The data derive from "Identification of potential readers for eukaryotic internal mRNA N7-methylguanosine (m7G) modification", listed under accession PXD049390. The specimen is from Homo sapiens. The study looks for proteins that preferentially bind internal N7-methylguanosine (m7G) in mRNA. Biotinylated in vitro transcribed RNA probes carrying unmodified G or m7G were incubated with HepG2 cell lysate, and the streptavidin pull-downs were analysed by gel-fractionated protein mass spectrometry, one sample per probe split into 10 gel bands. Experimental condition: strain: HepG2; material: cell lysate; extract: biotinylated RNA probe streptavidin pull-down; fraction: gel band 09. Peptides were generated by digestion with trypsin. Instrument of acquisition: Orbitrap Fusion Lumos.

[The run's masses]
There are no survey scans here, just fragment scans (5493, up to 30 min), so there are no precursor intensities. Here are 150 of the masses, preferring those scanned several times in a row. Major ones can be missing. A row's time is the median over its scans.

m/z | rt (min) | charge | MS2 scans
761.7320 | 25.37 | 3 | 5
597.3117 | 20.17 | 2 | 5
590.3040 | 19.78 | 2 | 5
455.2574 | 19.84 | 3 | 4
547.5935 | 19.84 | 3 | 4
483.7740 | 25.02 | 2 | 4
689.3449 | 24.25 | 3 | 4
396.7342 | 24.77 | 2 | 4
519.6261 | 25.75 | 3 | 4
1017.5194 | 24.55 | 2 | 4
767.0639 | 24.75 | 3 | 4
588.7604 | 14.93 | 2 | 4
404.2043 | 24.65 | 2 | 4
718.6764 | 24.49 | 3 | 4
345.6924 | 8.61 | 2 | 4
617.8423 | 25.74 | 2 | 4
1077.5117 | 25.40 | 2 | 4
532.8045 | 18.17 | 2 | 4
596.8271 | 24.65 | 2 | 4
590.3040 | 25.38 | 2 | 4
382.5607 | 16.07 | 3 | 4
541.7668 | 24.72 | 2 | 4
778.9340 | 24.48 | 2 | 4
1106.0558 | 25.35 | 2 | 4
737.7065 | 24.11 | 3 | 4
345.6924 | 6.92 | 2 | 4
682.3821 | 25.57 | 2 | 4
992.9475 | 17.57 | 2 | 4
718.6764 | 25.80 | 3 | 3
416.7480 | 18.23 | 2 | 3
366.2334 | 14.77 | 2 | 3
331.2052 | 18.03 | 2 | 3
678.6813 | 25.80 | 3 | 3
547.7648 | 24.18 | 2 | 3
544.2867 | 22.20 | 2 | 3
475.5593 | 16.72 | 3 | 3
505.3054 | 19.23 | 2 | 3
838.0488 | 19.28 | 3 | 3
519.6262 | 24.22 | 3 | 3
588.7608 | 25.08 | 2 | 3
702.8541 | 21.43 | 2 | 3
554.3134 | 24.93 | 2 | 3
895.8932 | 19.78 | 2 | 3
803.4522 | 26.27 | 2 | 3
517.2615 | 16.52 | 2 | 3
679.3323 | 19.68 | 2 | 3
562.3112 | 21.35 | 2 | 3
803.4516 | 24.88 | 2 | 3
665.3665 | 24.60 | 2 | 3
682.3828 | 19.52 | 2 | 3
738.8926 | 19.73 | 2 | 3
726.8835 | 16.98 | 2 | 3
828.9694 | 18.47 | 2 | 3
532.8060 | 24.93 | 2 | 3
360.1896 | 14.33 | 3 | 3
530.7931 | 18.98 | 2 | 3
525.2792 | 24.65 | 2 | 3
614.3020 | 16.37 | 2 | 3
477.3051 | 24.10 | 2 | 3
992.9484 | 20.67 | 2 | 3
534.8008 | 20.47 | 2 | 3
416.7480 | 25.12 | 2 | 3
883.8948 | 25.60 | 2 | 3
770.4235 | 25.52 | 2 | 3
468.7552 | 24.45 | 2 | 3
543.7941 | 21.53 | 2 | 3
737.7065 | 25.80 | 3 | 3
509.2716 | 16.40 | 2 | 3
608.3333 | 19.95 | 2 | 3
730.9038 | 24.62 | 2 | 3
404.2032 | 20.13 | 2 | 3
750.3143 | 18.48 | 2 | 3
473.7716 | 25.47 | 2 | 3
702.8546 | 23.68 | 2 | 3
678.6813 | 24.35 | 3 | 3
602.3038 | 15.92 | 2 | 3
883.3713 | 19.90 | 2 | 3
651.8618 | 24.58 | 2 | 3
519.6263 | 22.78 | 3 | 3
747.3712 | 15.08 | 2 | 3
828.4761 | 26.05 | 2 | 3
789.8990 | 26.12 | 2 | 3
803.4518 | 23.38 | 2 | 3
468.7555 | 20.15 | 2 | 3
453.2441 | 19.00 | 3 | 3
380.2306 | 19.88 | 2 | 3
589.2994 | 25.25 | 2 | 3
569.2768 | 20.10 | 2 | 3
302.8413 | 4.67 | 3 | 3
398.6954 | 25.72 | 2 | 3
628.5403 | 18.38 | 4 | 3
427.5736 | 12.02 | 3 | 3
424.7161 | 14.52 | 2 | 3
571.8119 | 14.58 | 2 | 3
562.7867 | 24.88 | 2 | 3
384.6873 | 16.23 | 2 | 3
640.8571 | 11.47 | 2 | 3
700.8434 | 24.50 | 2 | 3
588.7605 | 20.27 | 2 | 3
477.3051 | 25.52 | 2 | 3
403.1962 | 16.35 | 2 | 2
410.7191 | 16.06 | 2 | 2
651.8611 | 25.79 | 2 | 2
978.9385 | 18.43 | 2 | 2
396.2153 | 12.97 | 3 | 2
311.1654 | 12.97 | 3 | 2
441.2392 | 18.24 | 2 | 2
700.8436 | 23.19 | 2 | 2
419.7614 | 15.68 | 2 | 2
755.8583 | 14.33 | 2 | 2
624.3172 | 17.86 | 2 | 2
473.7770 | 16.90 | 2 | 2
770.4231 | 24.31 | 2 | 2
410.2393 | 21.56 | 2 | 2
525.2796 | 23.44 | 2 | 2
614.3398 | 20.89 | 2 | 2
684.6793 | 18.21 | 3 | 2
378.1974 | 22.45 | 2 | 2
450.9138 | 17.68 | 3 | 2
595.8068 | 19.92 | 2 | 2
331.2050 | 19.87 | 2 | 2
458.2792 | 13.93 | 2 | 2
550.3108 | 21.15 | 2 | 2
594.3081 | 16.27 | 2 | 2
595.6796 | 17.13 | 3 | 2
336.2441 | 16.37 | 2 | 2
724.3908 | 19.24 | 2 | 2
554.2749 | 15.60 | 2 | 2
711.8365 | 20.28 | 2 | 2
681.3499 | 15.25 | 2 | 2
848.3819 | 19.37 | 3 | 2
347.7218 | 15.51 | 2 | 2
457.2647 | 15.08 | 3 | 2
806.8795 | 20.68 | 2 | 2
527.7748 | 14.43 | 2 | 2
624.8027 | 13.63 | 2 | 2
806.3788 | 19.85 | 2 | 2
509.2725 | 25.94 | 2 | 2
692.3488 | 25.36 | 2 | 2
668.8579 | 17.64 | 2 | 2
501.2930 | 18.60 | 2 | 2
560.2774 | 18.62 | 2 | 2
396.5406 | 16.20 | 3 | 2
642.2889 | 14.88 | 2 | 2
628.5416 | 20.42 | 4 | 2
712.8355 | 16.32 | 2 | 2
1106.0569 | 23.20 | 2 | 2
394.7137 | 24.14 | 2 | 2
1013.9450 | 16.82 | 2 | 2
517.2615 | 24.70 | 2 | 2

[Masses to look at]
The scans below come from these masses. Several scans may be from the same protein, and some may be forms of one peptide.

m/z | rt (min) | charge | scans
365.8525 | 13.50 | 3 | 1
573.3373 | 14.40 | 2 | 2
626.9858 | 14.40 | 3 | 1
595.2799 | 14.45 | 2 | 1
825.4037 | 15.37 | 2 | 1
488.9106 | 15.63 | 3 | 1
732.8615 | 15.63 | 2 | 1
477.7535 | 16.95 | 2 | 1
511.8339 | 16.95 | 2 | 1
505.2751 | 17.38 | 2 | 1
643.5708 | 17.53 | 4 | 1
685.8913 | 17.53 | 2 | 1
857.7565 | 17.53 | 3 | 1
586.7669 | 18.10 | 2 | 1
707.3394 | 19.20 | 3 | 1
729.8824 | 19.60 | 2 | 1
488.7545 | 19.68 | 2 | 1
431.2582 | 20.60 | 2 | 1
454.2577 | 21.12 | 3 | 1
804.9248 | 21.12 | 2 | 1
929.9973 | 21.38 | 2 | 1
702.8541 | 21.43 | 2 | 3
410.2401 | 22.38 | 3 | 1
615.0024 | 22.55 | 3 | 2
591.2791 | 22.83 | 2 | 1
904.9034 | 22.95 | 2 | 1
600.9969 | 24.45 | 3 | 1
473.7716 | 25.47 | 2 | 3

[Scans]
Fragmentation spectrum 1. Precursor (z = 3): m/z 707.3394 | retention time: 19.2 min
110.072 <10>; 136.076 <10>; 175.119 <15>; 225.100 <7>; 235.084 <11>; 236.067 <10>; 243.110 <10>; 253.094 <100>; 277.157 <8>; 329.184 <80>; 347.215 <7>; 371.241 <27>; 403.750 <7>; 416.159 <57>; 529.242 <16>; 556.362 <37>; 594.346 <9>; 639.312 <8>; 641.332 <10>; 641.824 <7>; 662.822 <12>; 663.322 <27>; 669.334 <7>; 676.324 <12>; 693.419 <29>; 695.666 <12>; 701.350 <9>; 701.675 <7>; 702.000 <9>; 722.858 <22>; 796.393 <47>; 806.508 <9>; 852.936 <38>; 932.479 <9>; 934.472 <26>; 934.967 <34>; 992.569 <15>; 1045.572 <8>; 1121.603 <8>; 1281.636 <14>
First choice: DHYIFYC(cam)EGELHGKPVR [confident]
From: Lipocalin-1 (LCN1, P31025)
Annotated peaks:
- y1, 175.119
- y3, 371.241
- y5, 556.362
- y6, 693.419
- y6(2+), 347.215
- y7, 806.508
- y7(2+), 403.750
- y9, 992.569
- y10, 1121.603
- y11, 1281.636
- y11(2+), 641.332
- y12(2+), 722.858
- y13(2+), 796.393
- y14(2+), 852.936
- y15(2+), 934.472
- b2, 253.094
- b3, 416.159
- b4, 529.242
- b5, 676.324
- b2-18, 235.084
- a2, 225.100
- p-18(3+), 701.350
- p-17(3+), 701.675
- int(YI), 277.157
- immonium H, 110.072
- immonium Y, 136.076
- y15(2+) M+1, 934.967

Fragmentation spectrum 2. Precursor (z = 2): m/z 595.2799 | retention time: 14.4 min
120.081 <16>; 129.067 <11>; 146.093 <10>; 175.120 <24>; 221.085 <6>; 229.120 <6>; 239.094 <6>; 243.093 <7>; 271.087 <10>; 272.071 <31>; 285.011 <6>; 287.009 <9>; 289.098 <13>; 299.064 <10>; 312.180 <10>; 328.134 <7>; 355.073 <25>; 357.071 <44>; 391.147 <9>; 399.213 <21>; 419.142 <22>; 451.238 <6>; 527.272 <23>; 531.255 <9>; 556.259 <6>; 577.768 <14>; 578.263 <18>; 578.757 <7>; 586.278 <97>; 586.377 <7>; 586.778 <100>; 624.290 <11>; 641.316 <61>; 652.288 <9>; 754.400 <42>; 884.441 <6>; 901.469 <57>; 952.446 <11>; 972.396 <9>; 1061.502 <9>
First choice: QC(cam)FLNQSHR [confident]
From: Mammaglobin-B (SCGB2A1, O75556)
Annotated peaks:
- y1, 175.120
- y2, 312.180
- y3, 399.213
- y4, 527.272
- y5, 641.316
- y6, 754.400
- y7, 901.469
- y7(2+), 451.238
- y8, 1061.502
- y8(2+), 531.255
- b2, 289.098
- y5-17, 624.290
- y7-17, 884.441
- b2-18, 271.087
- b2-17, 272.071
- b3-17, 419.142
- p-18(2+), 586.278
- immonium F, 120.081
- p-18(2+) M+1, 586.778

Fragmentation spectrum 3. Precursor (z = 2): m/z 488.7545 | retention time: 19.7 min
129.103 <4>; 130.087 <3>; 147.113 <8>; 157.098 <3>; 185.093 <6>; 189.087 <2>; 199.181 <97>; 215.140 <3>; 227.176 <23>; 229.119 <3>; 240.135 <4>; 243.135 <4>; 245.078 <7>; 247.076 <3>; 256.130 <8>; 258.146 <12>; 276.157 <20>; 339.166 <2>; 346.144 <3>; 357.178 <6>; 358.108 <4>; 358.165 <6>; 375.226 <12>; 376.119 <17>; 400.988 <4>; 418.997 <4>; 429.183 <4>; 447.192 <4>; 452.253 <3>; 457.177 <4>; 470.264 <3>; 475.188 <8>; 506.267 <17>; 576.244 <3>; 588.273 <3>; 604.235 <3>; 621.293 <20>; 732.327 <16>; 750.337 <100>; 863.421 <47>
First choice: LLEDMVEK [confident]
From: Mammaglobin-B (SCGB2A1, O75556)
Annotated peaks:
- y1, 147.113
- y2, 276.157
- y3, 375.226
- y4, 506.267
- y5, 621.293
- y6, 750.337
- y7, 863.421
- b2, 227.176
- y1-18, 129.103
- y1-17, 130.087
- y2-18, 258.146
- y6-18, 732.327
- a2, 199.181
- int(LE-28), 215.140
- int(VE), 229.119
- int(LE), 243.135
- int(ED), 245.078
- int(DM), 247.076
- int(DMV), 346.144
- int(EDM-18), 358.108
- int(LED), 358.165
- int(EDM), 376.119
- int(EDMV), 475.188

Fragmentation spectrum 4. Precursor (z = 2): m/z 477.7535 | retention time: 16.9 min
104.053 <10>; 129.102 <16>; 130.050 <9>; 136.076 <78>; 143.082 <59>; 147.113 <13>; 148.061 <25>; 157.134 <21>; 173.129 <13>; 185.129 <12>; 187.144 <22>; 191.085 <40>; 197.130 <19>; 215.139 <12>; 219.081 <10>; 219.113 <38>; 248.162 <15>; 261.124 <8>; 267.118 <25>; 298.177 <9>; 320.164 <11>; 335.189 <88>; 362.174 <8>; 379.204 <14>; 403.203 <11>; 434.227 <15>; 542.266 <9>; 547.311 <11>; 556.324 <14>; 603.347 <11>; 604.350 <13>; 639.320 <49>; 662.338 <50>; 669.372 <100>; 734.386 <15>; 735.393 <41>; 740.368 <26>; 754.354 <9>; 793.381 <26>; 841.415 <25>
First choice: ITTPYMTK [confident]
From: DNA-directed RNA polymerases I, II, and III subunit RPABC2 (POLR2F, P61218)
Annotated peaks:
- y1, 147.113
- y2, 248.162
- y3, 379.204
- y4, 542.266
- y5, 639.320
- y5(2+), 320.164
- y6, 740.368
- y7, 841.415
- b2, 215.139
- y1-18, 129.102
- y3-17, 362.174
- b2-18, 197.130
- b3-18, 298.177
- a2, 187.144
- immonium M, 104.053
- immonium Y, 136.076

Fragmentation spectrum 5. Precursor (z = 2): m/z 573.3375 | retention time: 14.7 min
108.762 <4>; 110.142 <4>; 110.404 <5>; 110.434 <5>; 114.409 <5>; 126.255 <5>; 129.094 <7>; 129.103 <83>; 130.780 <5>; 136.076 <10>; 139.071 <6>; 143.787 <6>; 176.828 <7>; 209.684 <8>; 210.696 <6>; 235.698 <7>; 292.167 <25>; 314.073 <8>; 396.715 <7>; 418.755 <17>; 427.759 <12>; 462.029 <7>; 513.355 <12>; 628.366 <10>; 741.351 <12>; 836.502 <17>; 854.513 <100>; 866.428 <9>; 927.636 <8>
First choice: KYGLKIHMR [possible]
From: PR domain zinc finger protein 13 (PRDM13, Q9H4Q3), if the peptide is right
Annotated peaks:
- y7, 854.513
- y7(2+), 427.759
- b2, 292.167
- immonium Y, 136.076

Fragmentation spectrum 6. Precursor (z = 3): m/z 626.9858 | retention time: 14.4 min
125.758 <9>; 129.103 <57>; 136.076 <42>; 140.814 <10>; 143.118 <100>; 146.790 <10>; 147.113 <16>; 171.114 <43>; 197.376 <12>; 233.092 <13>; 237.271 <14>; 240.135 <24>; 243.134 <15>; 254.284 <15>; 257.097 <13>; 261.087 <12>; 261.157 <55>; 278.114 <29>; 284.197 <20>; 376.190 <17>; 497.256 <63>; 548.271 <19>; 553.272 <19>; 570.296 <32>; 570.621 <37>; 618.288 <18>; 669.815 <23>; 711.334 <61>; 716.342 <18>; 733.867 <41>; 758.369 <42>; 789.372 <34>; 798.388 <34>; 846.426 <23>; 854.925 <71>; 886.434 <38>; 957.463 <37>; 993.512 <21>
First choice: AVLEKTDEPGKYTADGGK [confident]
From: Lipocalin-1 (LCN1, P31025)
Annotated peaks:
- y1, 147.113
- y3, 261.157
- y6, 548.271
- y7, 711.334
- y10, 993.512
- y10(2+), 497.256
- y13(2+), 669.815
- y14(2+), 733.867
- y15(2+), 798.388
- y16(2+), 854.925
- b2, 171.114
- b3, 284.197
- y1-18, 129.103
- y15-18(2+), 789.372
- a2, 143.118
- int(LE), 243.134
- immonium Y, 136.076

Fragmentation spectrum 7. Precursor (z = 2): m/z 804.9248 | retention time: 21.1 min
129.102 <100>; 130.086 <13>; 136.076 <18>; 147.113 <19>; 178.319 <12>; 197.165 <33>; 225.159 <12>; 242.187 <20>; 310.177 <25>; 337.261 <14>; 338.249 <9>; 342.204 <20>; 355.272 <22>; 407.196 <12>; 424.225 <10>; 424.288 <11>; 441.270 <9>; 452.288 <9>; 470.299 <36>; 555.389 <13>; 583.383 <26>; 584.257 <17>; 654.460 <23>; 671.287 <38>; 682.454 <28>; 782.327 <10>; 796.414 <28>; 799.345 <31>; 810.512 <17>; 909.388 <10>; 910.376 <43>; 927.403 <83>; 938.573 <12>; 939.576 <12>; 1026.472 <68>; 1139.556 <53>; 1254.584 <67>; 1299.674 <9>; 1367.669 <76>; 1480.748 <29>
First choice: KLLDLVQQSC(cam)NYK [confident]
From: NHP2-like protein 1 (SNU13, P55769)
Annotated peaks:
- y1, 147.113
- y2, 310.177
- y3, 424.225
- y4, 584.257
- y5, 671.287
- y6, 799.345
- y7, 927.403
- y8, 1026.472
- y9, 1139.556
- y10, 1254.584
- y11, 1367.669
- y12, 1480.748
- b2, 242.187
- b3, 355.272
- b4, 470.299
- b5, 583.383
- b6, 682.454
- b7, 810.512
- b8, 938.573
- b11, 1299.674
- y1-18, 129.102
- y1-17, 130.086
- y3-17, 407.196
- y7-18, 909.388
- y7-17, 910.376
- b2-17, 225.159
- b3-18, 337.261
- b3-17, 338.249
- b4-18, 452.288
- a5, 555.389
- a6, 654.460
- p-17(2+), 796.414
- int(LLD), 342.204
- int(LDLV), 441.270
- immonium Y, 136.076
- b8 M+1, 939.576

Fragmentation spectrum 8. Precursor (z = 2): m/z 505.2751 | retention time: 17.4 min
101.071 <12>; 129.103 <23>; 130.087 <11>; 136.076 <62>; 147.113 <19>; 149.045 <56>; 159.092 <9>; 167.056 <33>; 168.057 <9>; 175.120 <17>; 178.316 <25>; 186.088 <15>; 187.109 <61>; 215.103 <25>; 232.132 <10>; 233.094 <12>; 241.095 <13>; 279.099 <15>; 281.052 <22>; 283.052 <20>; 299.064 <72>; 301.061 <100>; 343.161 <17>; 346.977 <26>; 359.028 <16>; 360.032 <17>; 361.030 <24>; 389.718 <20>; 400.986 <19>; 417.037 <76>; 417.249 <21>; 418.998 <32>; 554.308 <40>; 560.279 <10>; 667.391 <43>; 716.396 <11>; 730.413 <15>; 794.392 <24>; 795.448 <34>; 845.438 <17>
First choice: DVQLHLER [confident]
From: Transcription initiation factor TFIID subunit 12 (TAF12, Q16514)
Annotated peaks:
- y1, 175.120
- y3, 417.249
- y4, 554.308
- y5, 667.391
- y6, 795.448
- b2, 215.103
- b3, 343.161
- y6-17(2+), 389.718
- a2, 187.109
- immonium Q, 101.071

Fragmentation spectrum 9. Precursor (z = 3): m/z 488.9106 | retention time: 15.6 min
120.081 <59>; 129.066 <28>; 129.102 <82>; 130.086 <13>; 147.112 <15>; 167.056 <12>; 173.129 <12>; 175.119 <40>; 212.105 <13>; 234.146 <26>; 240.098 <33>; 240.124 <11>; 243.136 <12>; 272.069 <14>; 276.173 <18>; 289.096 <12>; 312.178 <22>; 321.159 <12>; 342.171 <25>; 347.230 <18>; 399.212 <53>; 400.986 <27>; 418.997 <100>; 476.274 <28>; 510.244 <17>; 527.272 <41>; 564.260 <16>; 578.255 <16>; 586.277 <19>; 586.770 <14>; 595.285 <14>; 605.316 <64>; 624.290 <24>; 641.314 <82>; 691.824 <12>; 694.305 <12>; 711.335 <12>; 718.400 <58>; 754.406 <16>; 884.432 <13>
Relative to scan 2, the neutral mass is about 275.16 Da heavier. The peaks in common include that scan's y1, y2, y3, y4, y5 and y6. Moved by the same mass: scan 2's b2 to 564.260 (b4 here).
First choice: FKQC(cam)FLNQSHR [confident]
From: Mammaglobin-B (SCGB2A1, O75556)
Annotated peaks:
- y1, 175.119
- y2, 312.178
- y3, 399.212
- y4, 527.272
- y5, 641.314
- y5(2+), 321.159
- y6, 754.406
- y9(2+), 595.285
- b2, 276.173
- b4, 564.260
- b5, 711.335
- y4-17, 510.244
- y5-17, 624.290
- y7-17, 884.432
- y9-18(2+), 586.277
- y9-17(2+), 586.770
- b5-17, 694.305
- int(QC(cam)), 289.096
- immonium F, 120.081

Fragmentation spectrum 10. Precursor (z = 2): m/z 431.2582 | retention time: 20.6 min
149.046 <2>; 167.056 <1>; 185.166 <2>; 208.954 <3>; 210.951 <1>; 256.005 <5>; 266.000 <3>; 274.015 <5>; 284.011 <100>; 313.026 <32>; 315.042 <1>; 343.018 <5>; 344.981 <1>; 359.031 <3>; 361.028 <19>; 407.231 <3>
First choice: VLEIPYK [possible]
From: Serpin B3 (SERPINB3, P29508) (or a close relative), if the peptide is right
Annotated peaks:
- y3, 407.231
- a2, 185.166

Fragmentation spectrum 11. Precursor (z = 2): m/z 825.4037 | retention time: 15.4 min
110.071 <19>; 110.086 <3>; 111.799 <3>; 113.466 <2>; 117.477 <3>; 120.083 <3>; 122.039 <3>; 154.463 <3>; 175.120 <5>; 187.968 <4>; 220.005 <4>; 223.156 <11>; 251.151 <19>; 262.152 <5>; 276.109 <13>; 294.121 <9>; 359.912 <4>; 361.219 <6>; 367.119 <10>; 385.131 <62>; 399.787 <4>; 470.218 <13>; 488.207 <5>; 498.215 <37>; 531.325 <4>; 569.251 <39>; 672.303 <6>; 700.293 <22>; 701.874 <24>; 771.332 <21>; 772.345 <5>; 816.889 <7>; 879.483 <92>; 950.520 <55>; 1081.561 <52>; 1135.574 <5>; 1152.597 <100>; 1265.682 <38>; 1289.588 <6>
First choice: SC(cam)HLAMAPNHAVVSR [confident]
From: Lactotransferrin (LTF, P02788)
Annotated peaks:
- y1, 175.120
- y2, 262.152
- y3, 361.219
- y5, 531.325
- y8, 879.483
- y9, 950.520
- y10, 1081.561
- y11, 1152.597
- y12, 1265.682
- y13(2+), 701.874
- b3, 385.131
- b4, 498.215
- b5, 569.251
- b6, 700.293
- b7, 771.332
- b12, 1289.588
- y11-17, 1135.574
- b3-18, 367.119
- a4, 470.218
- a6, 672.303
- p-17(2+), 816.889
- int(HL-28), 223.156
- int(HL), 251.151
- immonium H, 110.071

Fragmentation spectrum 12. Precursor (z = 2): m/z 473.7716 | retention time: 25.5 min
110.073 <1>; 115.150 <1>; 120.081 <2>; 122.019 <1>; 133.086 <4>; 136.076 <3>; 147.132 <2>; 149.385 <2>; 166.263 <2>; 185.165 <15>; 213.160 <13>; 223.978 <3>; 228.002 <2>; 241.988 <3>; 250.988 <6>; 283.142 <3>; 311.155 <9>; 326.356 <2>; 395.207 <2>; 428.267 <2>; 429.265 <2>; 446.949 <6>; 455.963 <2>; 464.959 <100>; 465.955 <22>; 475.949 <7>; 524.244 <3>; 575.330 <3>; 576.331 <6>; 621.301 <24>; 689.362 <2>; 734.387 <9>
First choice: VLLVMDTR [likely]
From: Ribosomal protein S6 kinase delta-1 (RPS6KC1, Q96S38), if the peptide is right
Annotated peaks:
- y5, 621.301
- y5(2+), 311.155
- y6, 734.387
- b2, 213.160
- a2, 185.165

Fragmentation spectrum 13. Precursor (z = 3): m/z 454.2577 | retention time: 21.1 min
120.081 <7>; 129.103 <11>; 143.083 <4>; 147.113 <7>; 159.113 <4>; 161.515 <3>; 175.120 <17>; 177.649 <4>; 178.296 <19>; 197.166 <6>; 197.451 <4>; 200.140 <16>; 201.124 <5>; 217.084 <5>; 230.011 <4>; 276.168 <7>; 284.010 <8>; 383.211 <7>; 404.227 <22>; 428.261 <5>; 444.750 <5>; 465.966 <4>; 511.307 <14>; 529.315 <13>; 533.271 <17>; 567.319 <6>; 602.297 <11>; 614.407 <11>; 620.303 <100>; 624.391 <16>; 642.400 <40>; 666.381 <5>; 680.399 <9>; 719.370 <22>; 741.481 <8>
First choice: KLWTLVSEQTR [confident]
From: Large ribosomal subunit protein uL15 (RPL27A, P46776)
Annotated peaks:
- y1, 175.120
- y2, 276.168
- y3, 404.227
- y4, 533.271
- y5, 620.303
- y6, 719.370
- b4, 529.315
- b5, 642.400
- y5-18, 602.297
- b4-18, 511.307
- b5-18, 624.391
- a5, 614.407
- int(SE), 217.084

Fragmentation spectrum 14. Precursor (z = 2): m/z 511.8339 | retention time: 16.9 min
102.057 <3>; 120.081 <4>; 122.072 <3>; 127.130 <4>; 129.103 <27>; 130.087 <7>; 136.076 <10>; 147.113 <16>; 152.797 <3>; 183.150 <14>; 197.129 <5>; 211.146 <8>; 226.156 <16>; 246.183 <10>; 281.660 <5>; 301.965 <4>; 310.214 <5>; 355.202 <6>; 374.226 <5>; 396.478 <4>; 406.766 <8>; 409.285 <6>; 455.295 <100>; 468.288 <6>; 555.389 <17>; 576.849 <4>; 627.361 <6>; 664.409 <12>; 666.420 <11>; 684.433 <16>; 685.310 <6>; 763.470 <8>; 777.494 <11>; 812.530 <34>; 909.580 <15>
First choice: LPKQ(deam)PVIVK [confident]
From: Large ribosomal subunit protein uL15 (RPL27A, P46776)
Annotated peaks:
- y1, 147.113
- y2, 246.183
- y5, 555.389
- y6, 684.433
- y7, 812.530
- y7(2+), 406.766
- y8, 909.580
- y8(2+), 455.295
- b2, 211.146
- b4, 468.288
- b6, 664.409
- b7, 777.494
- y1-18, 129.103
- y1-17, 130.087
- a2, 183.150
- int(PV), 197.129
- int(PK), 226.156
- int(PVI), 310.214
- int(PKQ(deam)), 355.202
- int(PVIV), 409.285

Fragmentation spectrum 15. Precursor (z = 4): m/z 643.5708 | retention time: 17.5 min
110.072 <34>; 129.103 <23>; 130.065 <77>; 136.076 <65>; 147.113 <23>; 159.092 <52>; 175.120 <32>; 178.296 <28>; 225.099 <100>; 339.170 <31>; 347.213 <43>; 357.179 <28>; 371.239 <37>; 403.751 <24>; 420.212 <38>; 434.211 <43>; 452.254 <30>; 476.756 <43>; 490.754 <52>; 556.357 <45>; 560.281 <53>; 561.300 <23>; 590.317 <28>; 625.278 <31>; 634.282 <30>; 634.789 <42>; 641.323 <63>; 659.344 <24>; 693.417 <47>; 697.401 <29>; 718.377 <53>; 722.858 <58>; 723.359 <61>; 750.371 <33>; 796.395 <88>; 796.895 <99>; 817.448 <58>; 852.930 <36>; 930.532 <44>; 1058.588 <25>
Compared with scan 1, this peptide measures about 451.26 Da heavier. Recurring here: that scan's y5, y6, y6(2+), y7(2+), y11(2+), y12(2+), y13(2+) and y14(2+).
First choice: SHVKDHYIFYC(cam)EGELHGKPVR [confident]
From: Lipocalin-1 (LCN1, P31025)
Annotated peaks:
- y1, 175.120
- y3, 371.239
- y5, 556.357
- y6, 693.417
- y6(2+), 347.213
- y7(2+), 403.751
- y10(2+), 561.300
- y11(2+), 641.323
- y12(2+), 722.858
- y13(2+), 796.395
- y14(2+), 852.930
- b2, 225.099
- b4, 452.254
- b7(2+), 434.211
- b8(2+), 490.754
- immonium H, 110.072
- immonium Y, 136.076
- y12(2+) M+1, 723.359
- y13(2+) M+1, 796.895

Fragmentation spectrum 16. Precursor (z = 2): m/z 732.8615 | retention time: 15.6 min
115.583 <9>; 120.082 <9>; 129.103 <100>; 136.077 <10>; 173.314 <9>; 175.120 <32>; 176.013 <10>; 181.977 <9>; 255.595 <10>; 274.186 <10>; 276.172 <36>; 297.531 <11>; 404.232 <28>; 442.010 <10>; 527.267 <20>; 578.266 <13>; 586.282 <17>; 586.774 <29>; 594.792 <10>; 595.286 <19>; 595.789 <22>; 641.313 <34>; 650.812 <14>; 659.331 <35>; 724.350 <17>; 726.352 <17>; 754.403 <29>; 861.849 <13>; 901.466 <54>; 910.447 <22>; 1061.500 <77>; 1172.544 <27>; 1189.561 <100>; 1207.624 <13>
Same neutral mass as scan 9, in a different charge state and at about the same time. Shared peaks include that scan's b2, y1, y4, y5, y6 and y9(2+).
First choice: FKQC(cam)FLNQSHR [confident]
From: Mammaglobin-B (SCGB2A1, O75556)
Annotated peaks:
- y1, 175.120
- y4, 527.267
- y5, 641.313
- y6, 754.403
- y7, 901.466
- y8, 1061.500
- y9, 1189.561
- y9(2+), 595.286
- y10(2+), 659.331
- b2, 276.172
- b3, 404.232
- y9-17, 1172.544
- y9-18(2+), 586.282
- y9-17(2+), 586.774
- y10-17(2+), 650.812
- p-17(2+), 724.350
- immonium F, 120.082
- y9(2+) M+1, 595.789

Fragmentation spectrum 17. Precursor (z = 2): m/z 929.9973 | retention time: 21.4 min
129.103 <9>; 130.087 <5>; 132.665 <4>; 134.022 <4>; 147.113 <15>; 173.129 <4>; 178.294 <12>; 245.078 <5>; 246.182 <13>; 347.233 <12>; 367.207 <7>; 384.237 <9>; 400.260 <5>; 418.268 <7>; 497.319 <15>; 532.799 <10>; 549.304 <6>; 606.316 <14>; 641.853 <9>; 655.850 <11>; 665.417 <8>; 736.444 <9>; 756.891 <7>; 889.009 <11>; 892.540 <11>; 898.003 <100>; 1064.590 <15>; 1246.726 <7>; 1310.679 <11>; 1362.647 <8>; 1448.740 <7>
First choice: LNRLPAAGVGDM(ox)VMATVK [confident]
From: Large ribosomal subunit protein uL14 (RPL23, P62829)
Annotated peaks:
- y1, 147.113
- y2, 246.182
- y3, 347.233
- y4, 418.268
- y5, 549.304
- b3, 384.237
- b4, 497.319
- b6, 665.417
- b7, 736.444
- b9, 892.540
- b11, 1064.590
- b11(2+), 532.799
- b12(2+), 606.316
- b13(2+), 655.850
- b15(2+), 756.891
- y1-18, 129.103
- y1-17, 130.087
- y4-18, 400.260
- b3-17, 367.207
- p-64(2+), 898.003

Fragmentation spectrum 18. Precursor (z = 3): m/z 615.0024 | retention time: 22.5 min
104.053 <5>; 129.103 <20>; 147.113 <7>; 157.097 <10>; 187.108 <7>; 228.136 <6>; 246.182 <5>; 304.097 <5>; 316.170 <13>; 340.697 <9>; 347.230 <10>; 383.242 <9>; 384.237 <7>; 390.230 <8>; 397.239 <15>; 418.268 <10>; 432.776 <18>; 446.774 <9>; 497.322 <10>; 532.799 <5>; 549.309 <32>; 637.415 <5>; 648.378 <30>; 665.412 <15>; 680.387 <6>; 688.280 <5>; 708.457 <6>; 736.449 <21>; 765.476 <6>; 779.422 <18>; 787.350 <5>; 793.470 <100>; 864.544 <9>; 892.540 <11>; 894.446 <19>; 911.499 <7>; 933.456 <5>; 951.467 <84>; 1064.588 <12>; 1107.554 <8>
Against scan 17, this peptide measures about 15.99 Da lighter. Recurring here: scan 17's b9, b11, b11(2+), y1, y2, y3, y4 and y5.
First choice: LNRLPAAGVGDMVMATVK [confident]
From: Large ribosomal subunit protein uL14 (RPL23, P62829)
Annotated peaks:
- y1, 147.113
- y2, 246.182
- y3, 347.230
- y4, 418.268
- y5, 549.309
- y6, 648.378
- y7, 779.422
- y8, 894.446
- y9, 951.467
- y11, 1107.554
- b2, 228.136
- b3, 384.237
- b4, 497.322
- b6, 665.412
- b7, 736.449
- b8, 793.470
- b8(2+), 397.239
- b9, 892.540
- b9(2+), 446.774
- b11, 1064.588
- b11(2+), 532.799
- y1-18, 129.103
- y9-18, 933.456
- a6, 637.415
- a7, 708.457
- a8, 765.476
- a9, 864.544
- int(GV), 157.097
- int(GDM), 304.097
- immonium M, 104.053

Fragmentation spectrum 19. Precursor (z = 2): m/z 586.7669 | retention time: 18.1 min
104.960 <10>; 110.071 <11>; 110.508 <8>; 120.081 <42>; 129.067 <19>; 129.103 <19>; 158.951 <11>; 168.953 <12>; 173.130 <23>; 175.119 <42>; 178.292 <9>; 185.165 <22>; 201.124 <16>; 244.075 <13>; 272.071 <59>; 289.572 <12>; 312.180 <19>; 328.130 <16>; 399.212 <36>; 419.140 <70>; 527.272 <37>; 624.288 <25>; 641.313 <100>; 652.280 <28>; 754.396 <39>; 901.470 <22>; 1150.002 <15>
Against scan 2, this peptide measures about 17.03 Da lighter. Shared peaks include that scan's y1, y2, y3, y4, y5, y6 and y7. Moved by the same mass: scan 2's b2 to 272.071.
First choice: (pyro)-QC(cam)FLNQSHR [confident]
From: Mammaglobin-B (SCGB2A1, O75556)
Annotated peaks:
- y1, 175.119
- y2, 312.180
- y3, 399.212
- y4, 527.272
- y5, 641.313
- y6, 754.396
- y7, 901.470
- b2, 272.071
- b3, 419.140
- y5-17, 624.288
- a2, 244.075
- immonium H, 110.071
- immonium F, 120.081

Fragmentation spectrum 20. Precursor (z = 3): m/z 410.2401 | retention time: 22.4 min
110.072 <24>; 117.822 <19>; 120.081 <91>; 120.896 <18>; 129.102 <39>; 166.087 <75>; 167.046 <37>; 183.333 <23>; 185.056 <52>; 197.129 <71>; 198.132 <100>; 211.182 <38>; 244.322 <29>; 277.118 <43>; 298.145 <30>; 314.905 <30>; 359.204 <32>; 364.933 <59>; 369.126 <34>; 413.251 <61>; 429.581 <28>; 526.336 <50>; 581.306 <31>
First choice: KKM(ox)PLTEPLR [possible]
From: E3 ubiquitin-protein ligase MYCBP2 (MYCBP2, O75592), if the peptide is right
Annotated peaks:
- y7(2+), 413.251
- b2(2+), 129.102

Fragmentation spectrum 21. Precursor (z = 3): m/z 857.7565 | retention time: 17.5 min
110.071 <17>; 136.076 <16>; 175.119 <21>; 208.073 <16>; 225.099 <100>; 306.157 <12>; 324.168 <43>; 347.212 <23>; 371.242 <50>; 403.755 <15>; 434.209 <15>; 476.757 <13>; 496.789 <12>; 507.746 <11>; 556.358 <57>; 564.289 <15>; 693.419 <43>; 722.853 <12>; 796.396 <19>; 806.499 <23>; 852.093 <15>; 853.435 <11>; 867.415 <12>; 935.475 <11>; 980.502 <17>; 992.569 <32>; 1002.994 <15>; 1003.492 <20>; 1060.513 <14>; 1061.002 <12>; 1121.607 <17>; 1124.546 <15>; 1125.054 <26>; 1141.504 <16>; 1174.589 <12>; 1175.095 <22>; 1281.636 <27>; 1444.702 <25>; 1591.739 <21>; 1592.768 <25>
Same neutral mass as scan 15, in a different charge state and at about the same time. Recurring here: scan 15's y1, y3, y5, y6, y6(2+), y7(2+), y12(2+) and y13(2+).
First choice: SHVKDHYIFYC(cam)EGELHGKPVR [confident]
From: Lipocalin-1 (LCN1, P31025)
Annotated peaks:
- y1, 175.119
- y3, 371.242
- y5, 556.358
- y6, 693.419
- y6(2+), 347.212
- y7, 806.499
- y7(2+), 403.755
- y9, 992.569
- y9(2+), 496.789
- y10, 1121.607
- y11, 1281.636
- y12, 1444.702
- y12(2+), 722.853
- y13(2+), 796.396
- y16(2+), 1002.994
- y17(2+), 1060.513
- y18(2+), 1124.546
- b2, 225.099
- b3, 324.168
- b7, 867.415
- b7(2+), 434.209
- b8, 980.502
- b9(2+), 564.289
- b3-18, 306.157
- p-17(3+), 852.093
- immonium H, 110.071
- immonium Y, 136.076
- y16(2+) M+1, 1003.492
- y18(2+) M+1, 1125.054

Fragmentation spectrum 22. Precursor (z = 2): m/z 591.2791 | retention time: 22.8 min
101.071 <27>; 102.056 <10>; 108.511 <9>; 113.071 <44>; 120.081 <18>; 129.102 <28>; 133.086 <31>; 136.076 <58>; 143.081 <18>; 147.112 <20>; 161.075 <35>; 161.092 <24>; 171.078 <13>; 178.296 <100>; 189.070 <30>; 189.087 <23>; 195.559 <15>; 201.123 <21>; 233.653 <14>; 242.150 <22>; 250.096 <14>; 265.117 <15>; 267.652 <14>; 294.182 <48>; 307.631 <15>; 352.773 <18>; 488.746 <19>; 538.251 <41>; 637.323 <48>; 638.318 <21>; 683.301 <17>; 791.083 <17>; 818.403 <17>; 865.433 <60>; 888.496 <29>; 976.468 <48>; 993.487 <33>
First choice: GMQDLVEDFK [confident]
From: Keratin, type II cytoskeletal 6A (KRT6A, P02538) (or a close relative), a common contaminant
Annotated peaks:
- y1, 147.112
- y2, 294.182
- y4, 538.251
- y5, 637.323
- y7, 865.433
- y8, 993.487
- b2, 189.070
- y1-18, 129.102
- y8-17, 976.468
- a2, 161.075
- immonium Q, 101.071
- immonium E, 102.056
- immonium F, 120.081

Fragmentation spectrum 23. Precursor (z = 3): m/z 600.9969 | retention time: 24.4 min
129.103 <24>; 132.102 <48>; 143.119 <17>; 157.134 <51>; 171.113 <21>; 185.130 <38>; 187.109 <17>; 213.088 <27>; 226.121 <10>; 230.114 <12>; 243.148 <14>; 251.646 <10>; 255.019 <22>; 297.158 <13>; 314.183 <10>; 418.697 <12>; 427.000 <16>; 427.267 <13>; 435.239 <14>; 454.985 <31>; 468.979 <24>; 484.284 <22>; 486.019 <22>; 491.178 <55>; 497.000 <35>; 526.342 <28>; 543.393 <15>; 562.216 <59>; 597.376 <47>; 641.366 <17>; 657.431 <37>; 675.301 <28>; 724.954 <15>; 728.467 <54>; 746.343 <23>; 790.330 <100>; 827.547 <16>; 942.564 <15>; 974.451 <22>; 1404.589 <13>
First choice: LAPDYDALDVANKIGII [confident]
From: Large ribosomal subunit protein uL23 (RPL23A, P62750)
Annotated peaks:
- y1, 132.102
- y5, 543.393
- y6, 657.431
- y7, 728.467
- y8, 827.547
- y9, 942.564
- b2, 185.130
- b6, 675.301
- b7, 746.343
- b9, 974.451
- a2, 157.134
- int(ANK), 314.183
- int(ANKI), 427.267
- int(PDYD), 491.178
- int(PDYDA), 562.216

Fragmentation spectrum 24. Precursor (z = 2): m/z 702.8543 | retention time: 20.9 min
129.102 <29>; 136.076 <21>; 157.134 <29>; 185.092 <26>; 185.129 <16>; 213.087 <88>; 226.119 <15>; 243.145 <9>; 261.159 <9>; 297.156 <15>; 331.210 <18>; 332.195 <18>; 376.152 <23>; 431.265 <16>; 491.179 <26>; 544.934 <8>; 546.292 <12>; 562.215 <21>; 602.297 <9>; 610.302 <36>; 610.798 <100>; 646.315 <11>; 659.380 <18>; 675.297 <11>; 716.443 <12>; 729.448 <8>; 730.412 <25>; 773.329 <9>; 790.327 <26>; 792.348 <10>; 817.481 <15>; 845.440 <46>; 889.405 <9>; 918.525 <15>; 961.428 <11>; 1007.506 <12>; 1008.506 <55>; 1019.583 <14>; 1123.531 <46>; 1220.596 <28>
Against scan 23, the neutral mass is about 396.27 Da lighter. Recurring here: that scan's b2 and b6. Moved by the same mass: that scan's y6 to 261.159 (y2 here), y7 to 332.195 (y3 here), y8 to 431.265 (y4 here), y9 to 546.292 (y5 here).
First choice: LAPDYDALDVANK [confident]
From: Large ribosomal subunit protein uL23 (RPL23A, P62750)
Annotated peaks:
- y2, 261.159
- y3, 332.195
- y4, 431.265
- y5, 546.292
- y6, 659.380
- y7, 730.412
- y8, 845.440
- y9, 1008.506
- y10, 1123.531
- y11, 1220.596
- y11(2+), 610.798
- y12(2+), 646.315
- b2, 185.129
- b6, 675.297
- y1-18, 129.102
- y2-18, 243.145
- a2, 157.134
- int(PD-28), 185.092
- int(PD), 213.087
- int(PDY), 376.152
- int(PDYD), 491.179
- int(PDYDA), 562.215
- immonium Y, 136.076

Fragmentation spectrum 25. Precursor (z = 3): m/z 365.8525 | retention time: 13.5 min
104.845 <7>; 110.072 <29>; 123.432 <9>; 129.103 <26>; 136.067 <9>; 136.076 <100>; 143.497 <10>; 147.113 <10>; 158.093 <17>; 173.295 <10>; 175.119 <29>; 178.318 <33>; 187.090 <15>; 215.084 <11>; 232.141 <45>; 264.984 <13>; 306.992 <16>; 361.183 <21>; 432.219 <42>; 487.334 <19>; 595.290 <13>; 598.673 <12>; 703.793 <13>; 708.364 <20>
First choice: GKDSLYAQ(deam)GR [confident]
From: Ribosomal protein eL42-like (RPL36AL, Q969Q0)
Annotated peaks:
- y1, 175.119
- y2, 232.141
- y3, 361.183
- y4, 432.219
- y5, 595.290
- y6, 708.364
- y1-17, 158.093
- immonium Y, 136.076

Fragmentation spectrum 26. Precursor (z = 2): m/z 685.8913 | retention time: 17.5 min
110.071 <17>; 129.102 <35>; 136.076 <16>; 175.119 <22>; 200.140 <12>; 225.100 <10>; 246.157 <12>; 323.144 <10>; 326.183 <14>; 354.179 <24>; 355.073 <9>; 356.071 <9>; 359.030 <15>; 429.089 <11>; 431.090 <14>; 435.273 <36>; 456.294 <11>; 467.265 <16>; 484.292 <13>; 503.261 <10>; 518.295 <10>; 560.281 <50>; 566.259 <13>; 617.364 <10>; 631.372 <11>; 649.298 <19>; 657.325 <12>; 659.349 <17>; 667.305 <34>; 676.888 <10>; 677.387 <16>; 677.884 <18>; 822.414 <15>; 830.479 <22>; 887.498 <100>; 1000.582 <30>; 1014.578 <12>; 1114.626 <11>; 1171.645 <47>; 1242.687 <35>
First choice: KAGNLGGGVVTIER [confident]
From: Large ribosomal subunit protein eL22 (RPL22, P35268)
Annotated peaks:
- y1, 175.119
- y4, 518.295
- y5, 617.364
- y8, 830.479
- y9, 887.498
- y10, 1000.582
- y11, 1114.626
- y12, 1171.645
- y13, 1242.687
- b2, 200.140
- b5, 484.292
- b4-17, 354.179
- b5-17, 467.265
- a5, 456.294
- p-18(2+), 676.888
- p-17(2+), 677.387
- p-17(2+) M+1, 677.884

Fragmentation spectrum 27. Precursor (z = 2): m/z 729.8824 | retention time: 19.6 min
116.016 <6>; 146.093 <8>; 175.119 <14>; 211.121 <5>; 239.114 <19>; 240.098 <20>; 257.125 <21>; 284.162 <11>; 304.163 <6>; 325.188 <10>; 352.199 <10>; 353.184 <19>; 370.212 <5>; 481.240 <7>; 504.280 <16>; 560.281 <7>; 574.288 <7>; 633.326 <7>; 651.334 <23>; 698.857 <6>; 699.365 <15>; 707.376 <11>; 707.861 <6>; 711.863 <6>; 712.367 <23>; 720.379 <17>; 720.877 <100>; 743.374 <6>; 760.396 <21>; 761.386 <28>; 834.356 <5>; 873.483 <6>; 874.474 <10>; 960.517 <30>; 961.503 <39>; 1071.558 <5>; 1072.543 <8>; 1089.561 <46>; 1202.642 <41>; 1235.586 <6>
First choice: QQIQSIQQ(deam)SIER [likely]; or QQIQ(deam)SIQQSIER [unlikely]
The site of the modification is ambiguous.
From: NHP2-like protein 1 (SNU13, P55769)
Annotated peaks for the first candidate:
- y1, 175.119
- y2, 304.163
- y4, 504.280
- y5, 633.326
- y6, 761.386
- y7, 874.474
- y8, 961.503
- y9, 1089.561
- y10, 1202.642
- b2, 257.125
- b3, 370.212
- y6-18, 743.374
- y9-18, 1071.558
- y9-17, 1072.543
- b2-18, 239.114
- b2-17, 240.098
- b3-18, 352.199
- b3-17, 353.184
- b4-17, 481.240
- p-18(2+), 720.877

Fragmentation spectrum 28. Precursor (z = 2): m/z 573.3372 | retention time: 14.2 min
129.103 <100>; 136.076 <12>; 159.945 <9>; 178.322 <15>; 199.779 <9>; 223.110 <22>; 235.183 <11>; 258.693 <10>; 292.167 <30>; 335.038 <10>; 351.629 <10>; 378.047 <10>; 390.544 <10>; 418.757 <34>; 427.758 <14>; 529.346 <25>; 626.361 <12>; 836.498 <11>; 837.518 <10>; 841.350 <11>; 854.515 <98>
First choice: KYGLKIHMR [possible]
From: PR domain zinc finger protein 13 (PRDM13, Q9H4Q3), if the peptide is right
Annotated peaks:
- y7, 854.515
- y7(2+), 427.758
- b2, 292.167
- immonium Y, 136.076

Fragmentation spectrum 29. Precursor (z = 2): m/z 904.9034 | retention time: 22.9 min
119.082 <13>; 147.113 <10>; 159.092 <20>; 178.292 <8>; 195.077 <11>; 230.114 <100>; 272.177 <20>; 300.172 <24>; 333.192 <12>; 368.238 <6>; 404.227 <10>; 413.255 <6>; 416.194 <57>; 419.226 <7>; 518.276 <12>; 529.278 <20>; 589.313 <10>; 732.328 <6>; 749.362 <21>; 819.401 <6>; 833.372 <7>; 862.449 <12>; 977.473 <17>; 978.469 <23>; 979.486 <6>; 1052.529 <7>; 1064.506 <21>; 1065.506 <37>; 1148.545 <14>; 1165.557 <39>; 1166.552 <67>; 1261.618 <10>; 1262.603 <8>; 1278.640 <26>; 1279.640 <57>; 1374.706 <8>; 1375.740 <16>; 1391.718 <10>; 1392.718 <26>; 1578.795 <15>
First choice: unidentified

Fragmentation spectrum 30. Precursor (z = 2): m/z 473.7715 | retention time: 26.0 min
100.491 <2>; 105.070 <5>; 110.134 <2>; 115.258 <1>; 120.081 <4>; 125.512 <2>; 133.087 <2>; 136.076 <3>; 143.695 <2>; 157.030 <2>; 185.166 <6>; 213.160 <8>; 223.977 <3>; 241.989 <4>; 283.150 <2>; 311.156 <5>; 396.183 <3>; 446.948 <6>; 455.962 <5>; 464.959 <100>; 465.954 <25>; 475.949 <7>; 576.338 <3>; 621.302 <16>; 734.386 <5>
First choice: VLLVMDTR [probable]
From: Ribosomal protein S6 kinase delta-1 (RPS6KC1, Q96S38)
Annotated peaks:
- y5, 621.302
- y5(2+), 311.156
- y6, 734.386
- b2, 213.160
- a2, 185.166

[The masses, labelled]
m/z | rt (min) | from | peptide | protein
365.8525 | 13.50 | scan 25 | GKDSLYAQ(deam)GR | RPL36AL
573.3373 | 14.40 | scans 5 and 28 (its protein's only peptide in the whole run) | KYGLKIHMR (uncertain) | PRDM13, if the peptide is right (rests on one peptide)
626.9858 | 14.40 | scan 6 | AVLEKTDEPGKYTADGGK | LCN1
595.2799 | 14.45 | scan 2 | QC(cam)FLNQSHR | SCGB2A1
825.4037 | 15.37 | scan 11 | SC(cam)HLAMAPNHAVVSR | LTF
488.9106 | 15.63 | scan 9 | FKQC(cam)FLNQSHR | SCGB2A1
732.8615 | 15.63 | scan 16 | FKQC(cam)FLNQSHR | SCGB2A1
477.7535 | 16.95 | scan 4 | ITTPYMTK | POLR2F
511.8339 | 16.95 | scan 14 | LPKQ(deam)PVIVK | RPL27A
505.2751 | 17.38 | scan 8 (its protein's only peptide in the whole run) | DVQLHLER | TAF12 (rests on one peptide)
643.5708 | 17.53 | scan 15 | SHVKDHYIFYC(cam)EGELHGKPVR | LCN1
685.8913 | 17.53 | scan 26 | KAGNLGGGVVTIER | RPL22
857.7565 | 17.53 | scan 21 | SHVKDHYIFYC(cam)EGELHGKPVR | LCN1
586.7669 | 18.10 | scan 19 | (pyro)-QC(cam)FLNQSHR | SCGB2A1
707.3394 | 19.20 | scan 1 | DHYIFYC(cam)EGELHGKPVR | LCN1
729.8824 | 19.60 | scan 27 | QQIQSIQQ(deam)SIER (site uncertain) | SNU13
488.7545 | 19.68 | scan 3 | LLEDMVEK | SCGB2A1
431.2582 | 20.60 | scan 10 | VLEIPYK (uncertain) | SERPINB3 (or a close relative), if the peptide is right
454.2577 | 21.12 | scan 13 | KLWTLVSEQTR | RPL27A
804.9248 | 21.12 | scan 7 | KLLDLVQQSC(cam)NYK | SNU13
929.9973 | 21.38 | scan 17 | LNRLPAAGVGDM(ox)VMATVK | RPL23
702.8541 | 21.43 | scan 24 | LAPDYDALDVANK | RPL23A
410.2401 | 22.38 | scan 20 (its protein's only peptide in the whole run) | KKM(ox)PLTEPLR (uncertain) | MYCBP2, if the peptide is right (rests on one peptide)
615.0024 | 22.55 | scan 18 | LNRLPAAGVGDMVMATVK | RPL23
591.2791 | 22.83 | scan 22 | GMQDLVEDFK | KRT6A (or a close relative), a contaminant
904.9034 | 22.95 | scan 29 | unknown | -
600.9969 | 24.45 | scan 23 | LAPDYDALDVANKIGII | RPL23A
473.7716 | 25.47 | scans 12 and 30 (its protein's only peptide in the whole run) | VLLVMDTR | RPS6KC1 (rests on one peptide)

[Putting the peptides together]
- Scans 1, 6, 15 and 21: 3 peptides of Lipocalin-1 (LCN1, P31025). These scans cover residues 84-101 and 109-129 of its 176 residues.
- Scans 2, 3, 9, 16 and 19: 3 peptides of Mammaglobin-B (SCGB2A1, O75556). These scans cover residues 24-31 and 62-72 of its 95 residues.
- Scans 7 and 27: 2 peptides of NHP2-like protein 1 (SNU13, P55769). These scans cover residues 21-33 and 114-125 of its 128 residues.
- Scans 13 and 14: 2 peptides of Large ribosomal subunit protein uL15 (RPL27A, P46776). These scans cover residues 77-87 and 117-125 of its 148 residues.
- Scans 23 and 24: 2 peptides of Large ribosomal subunit protein uL23 (RPL23A, P62750). These scans cover residues 140-156 of its 156 residues.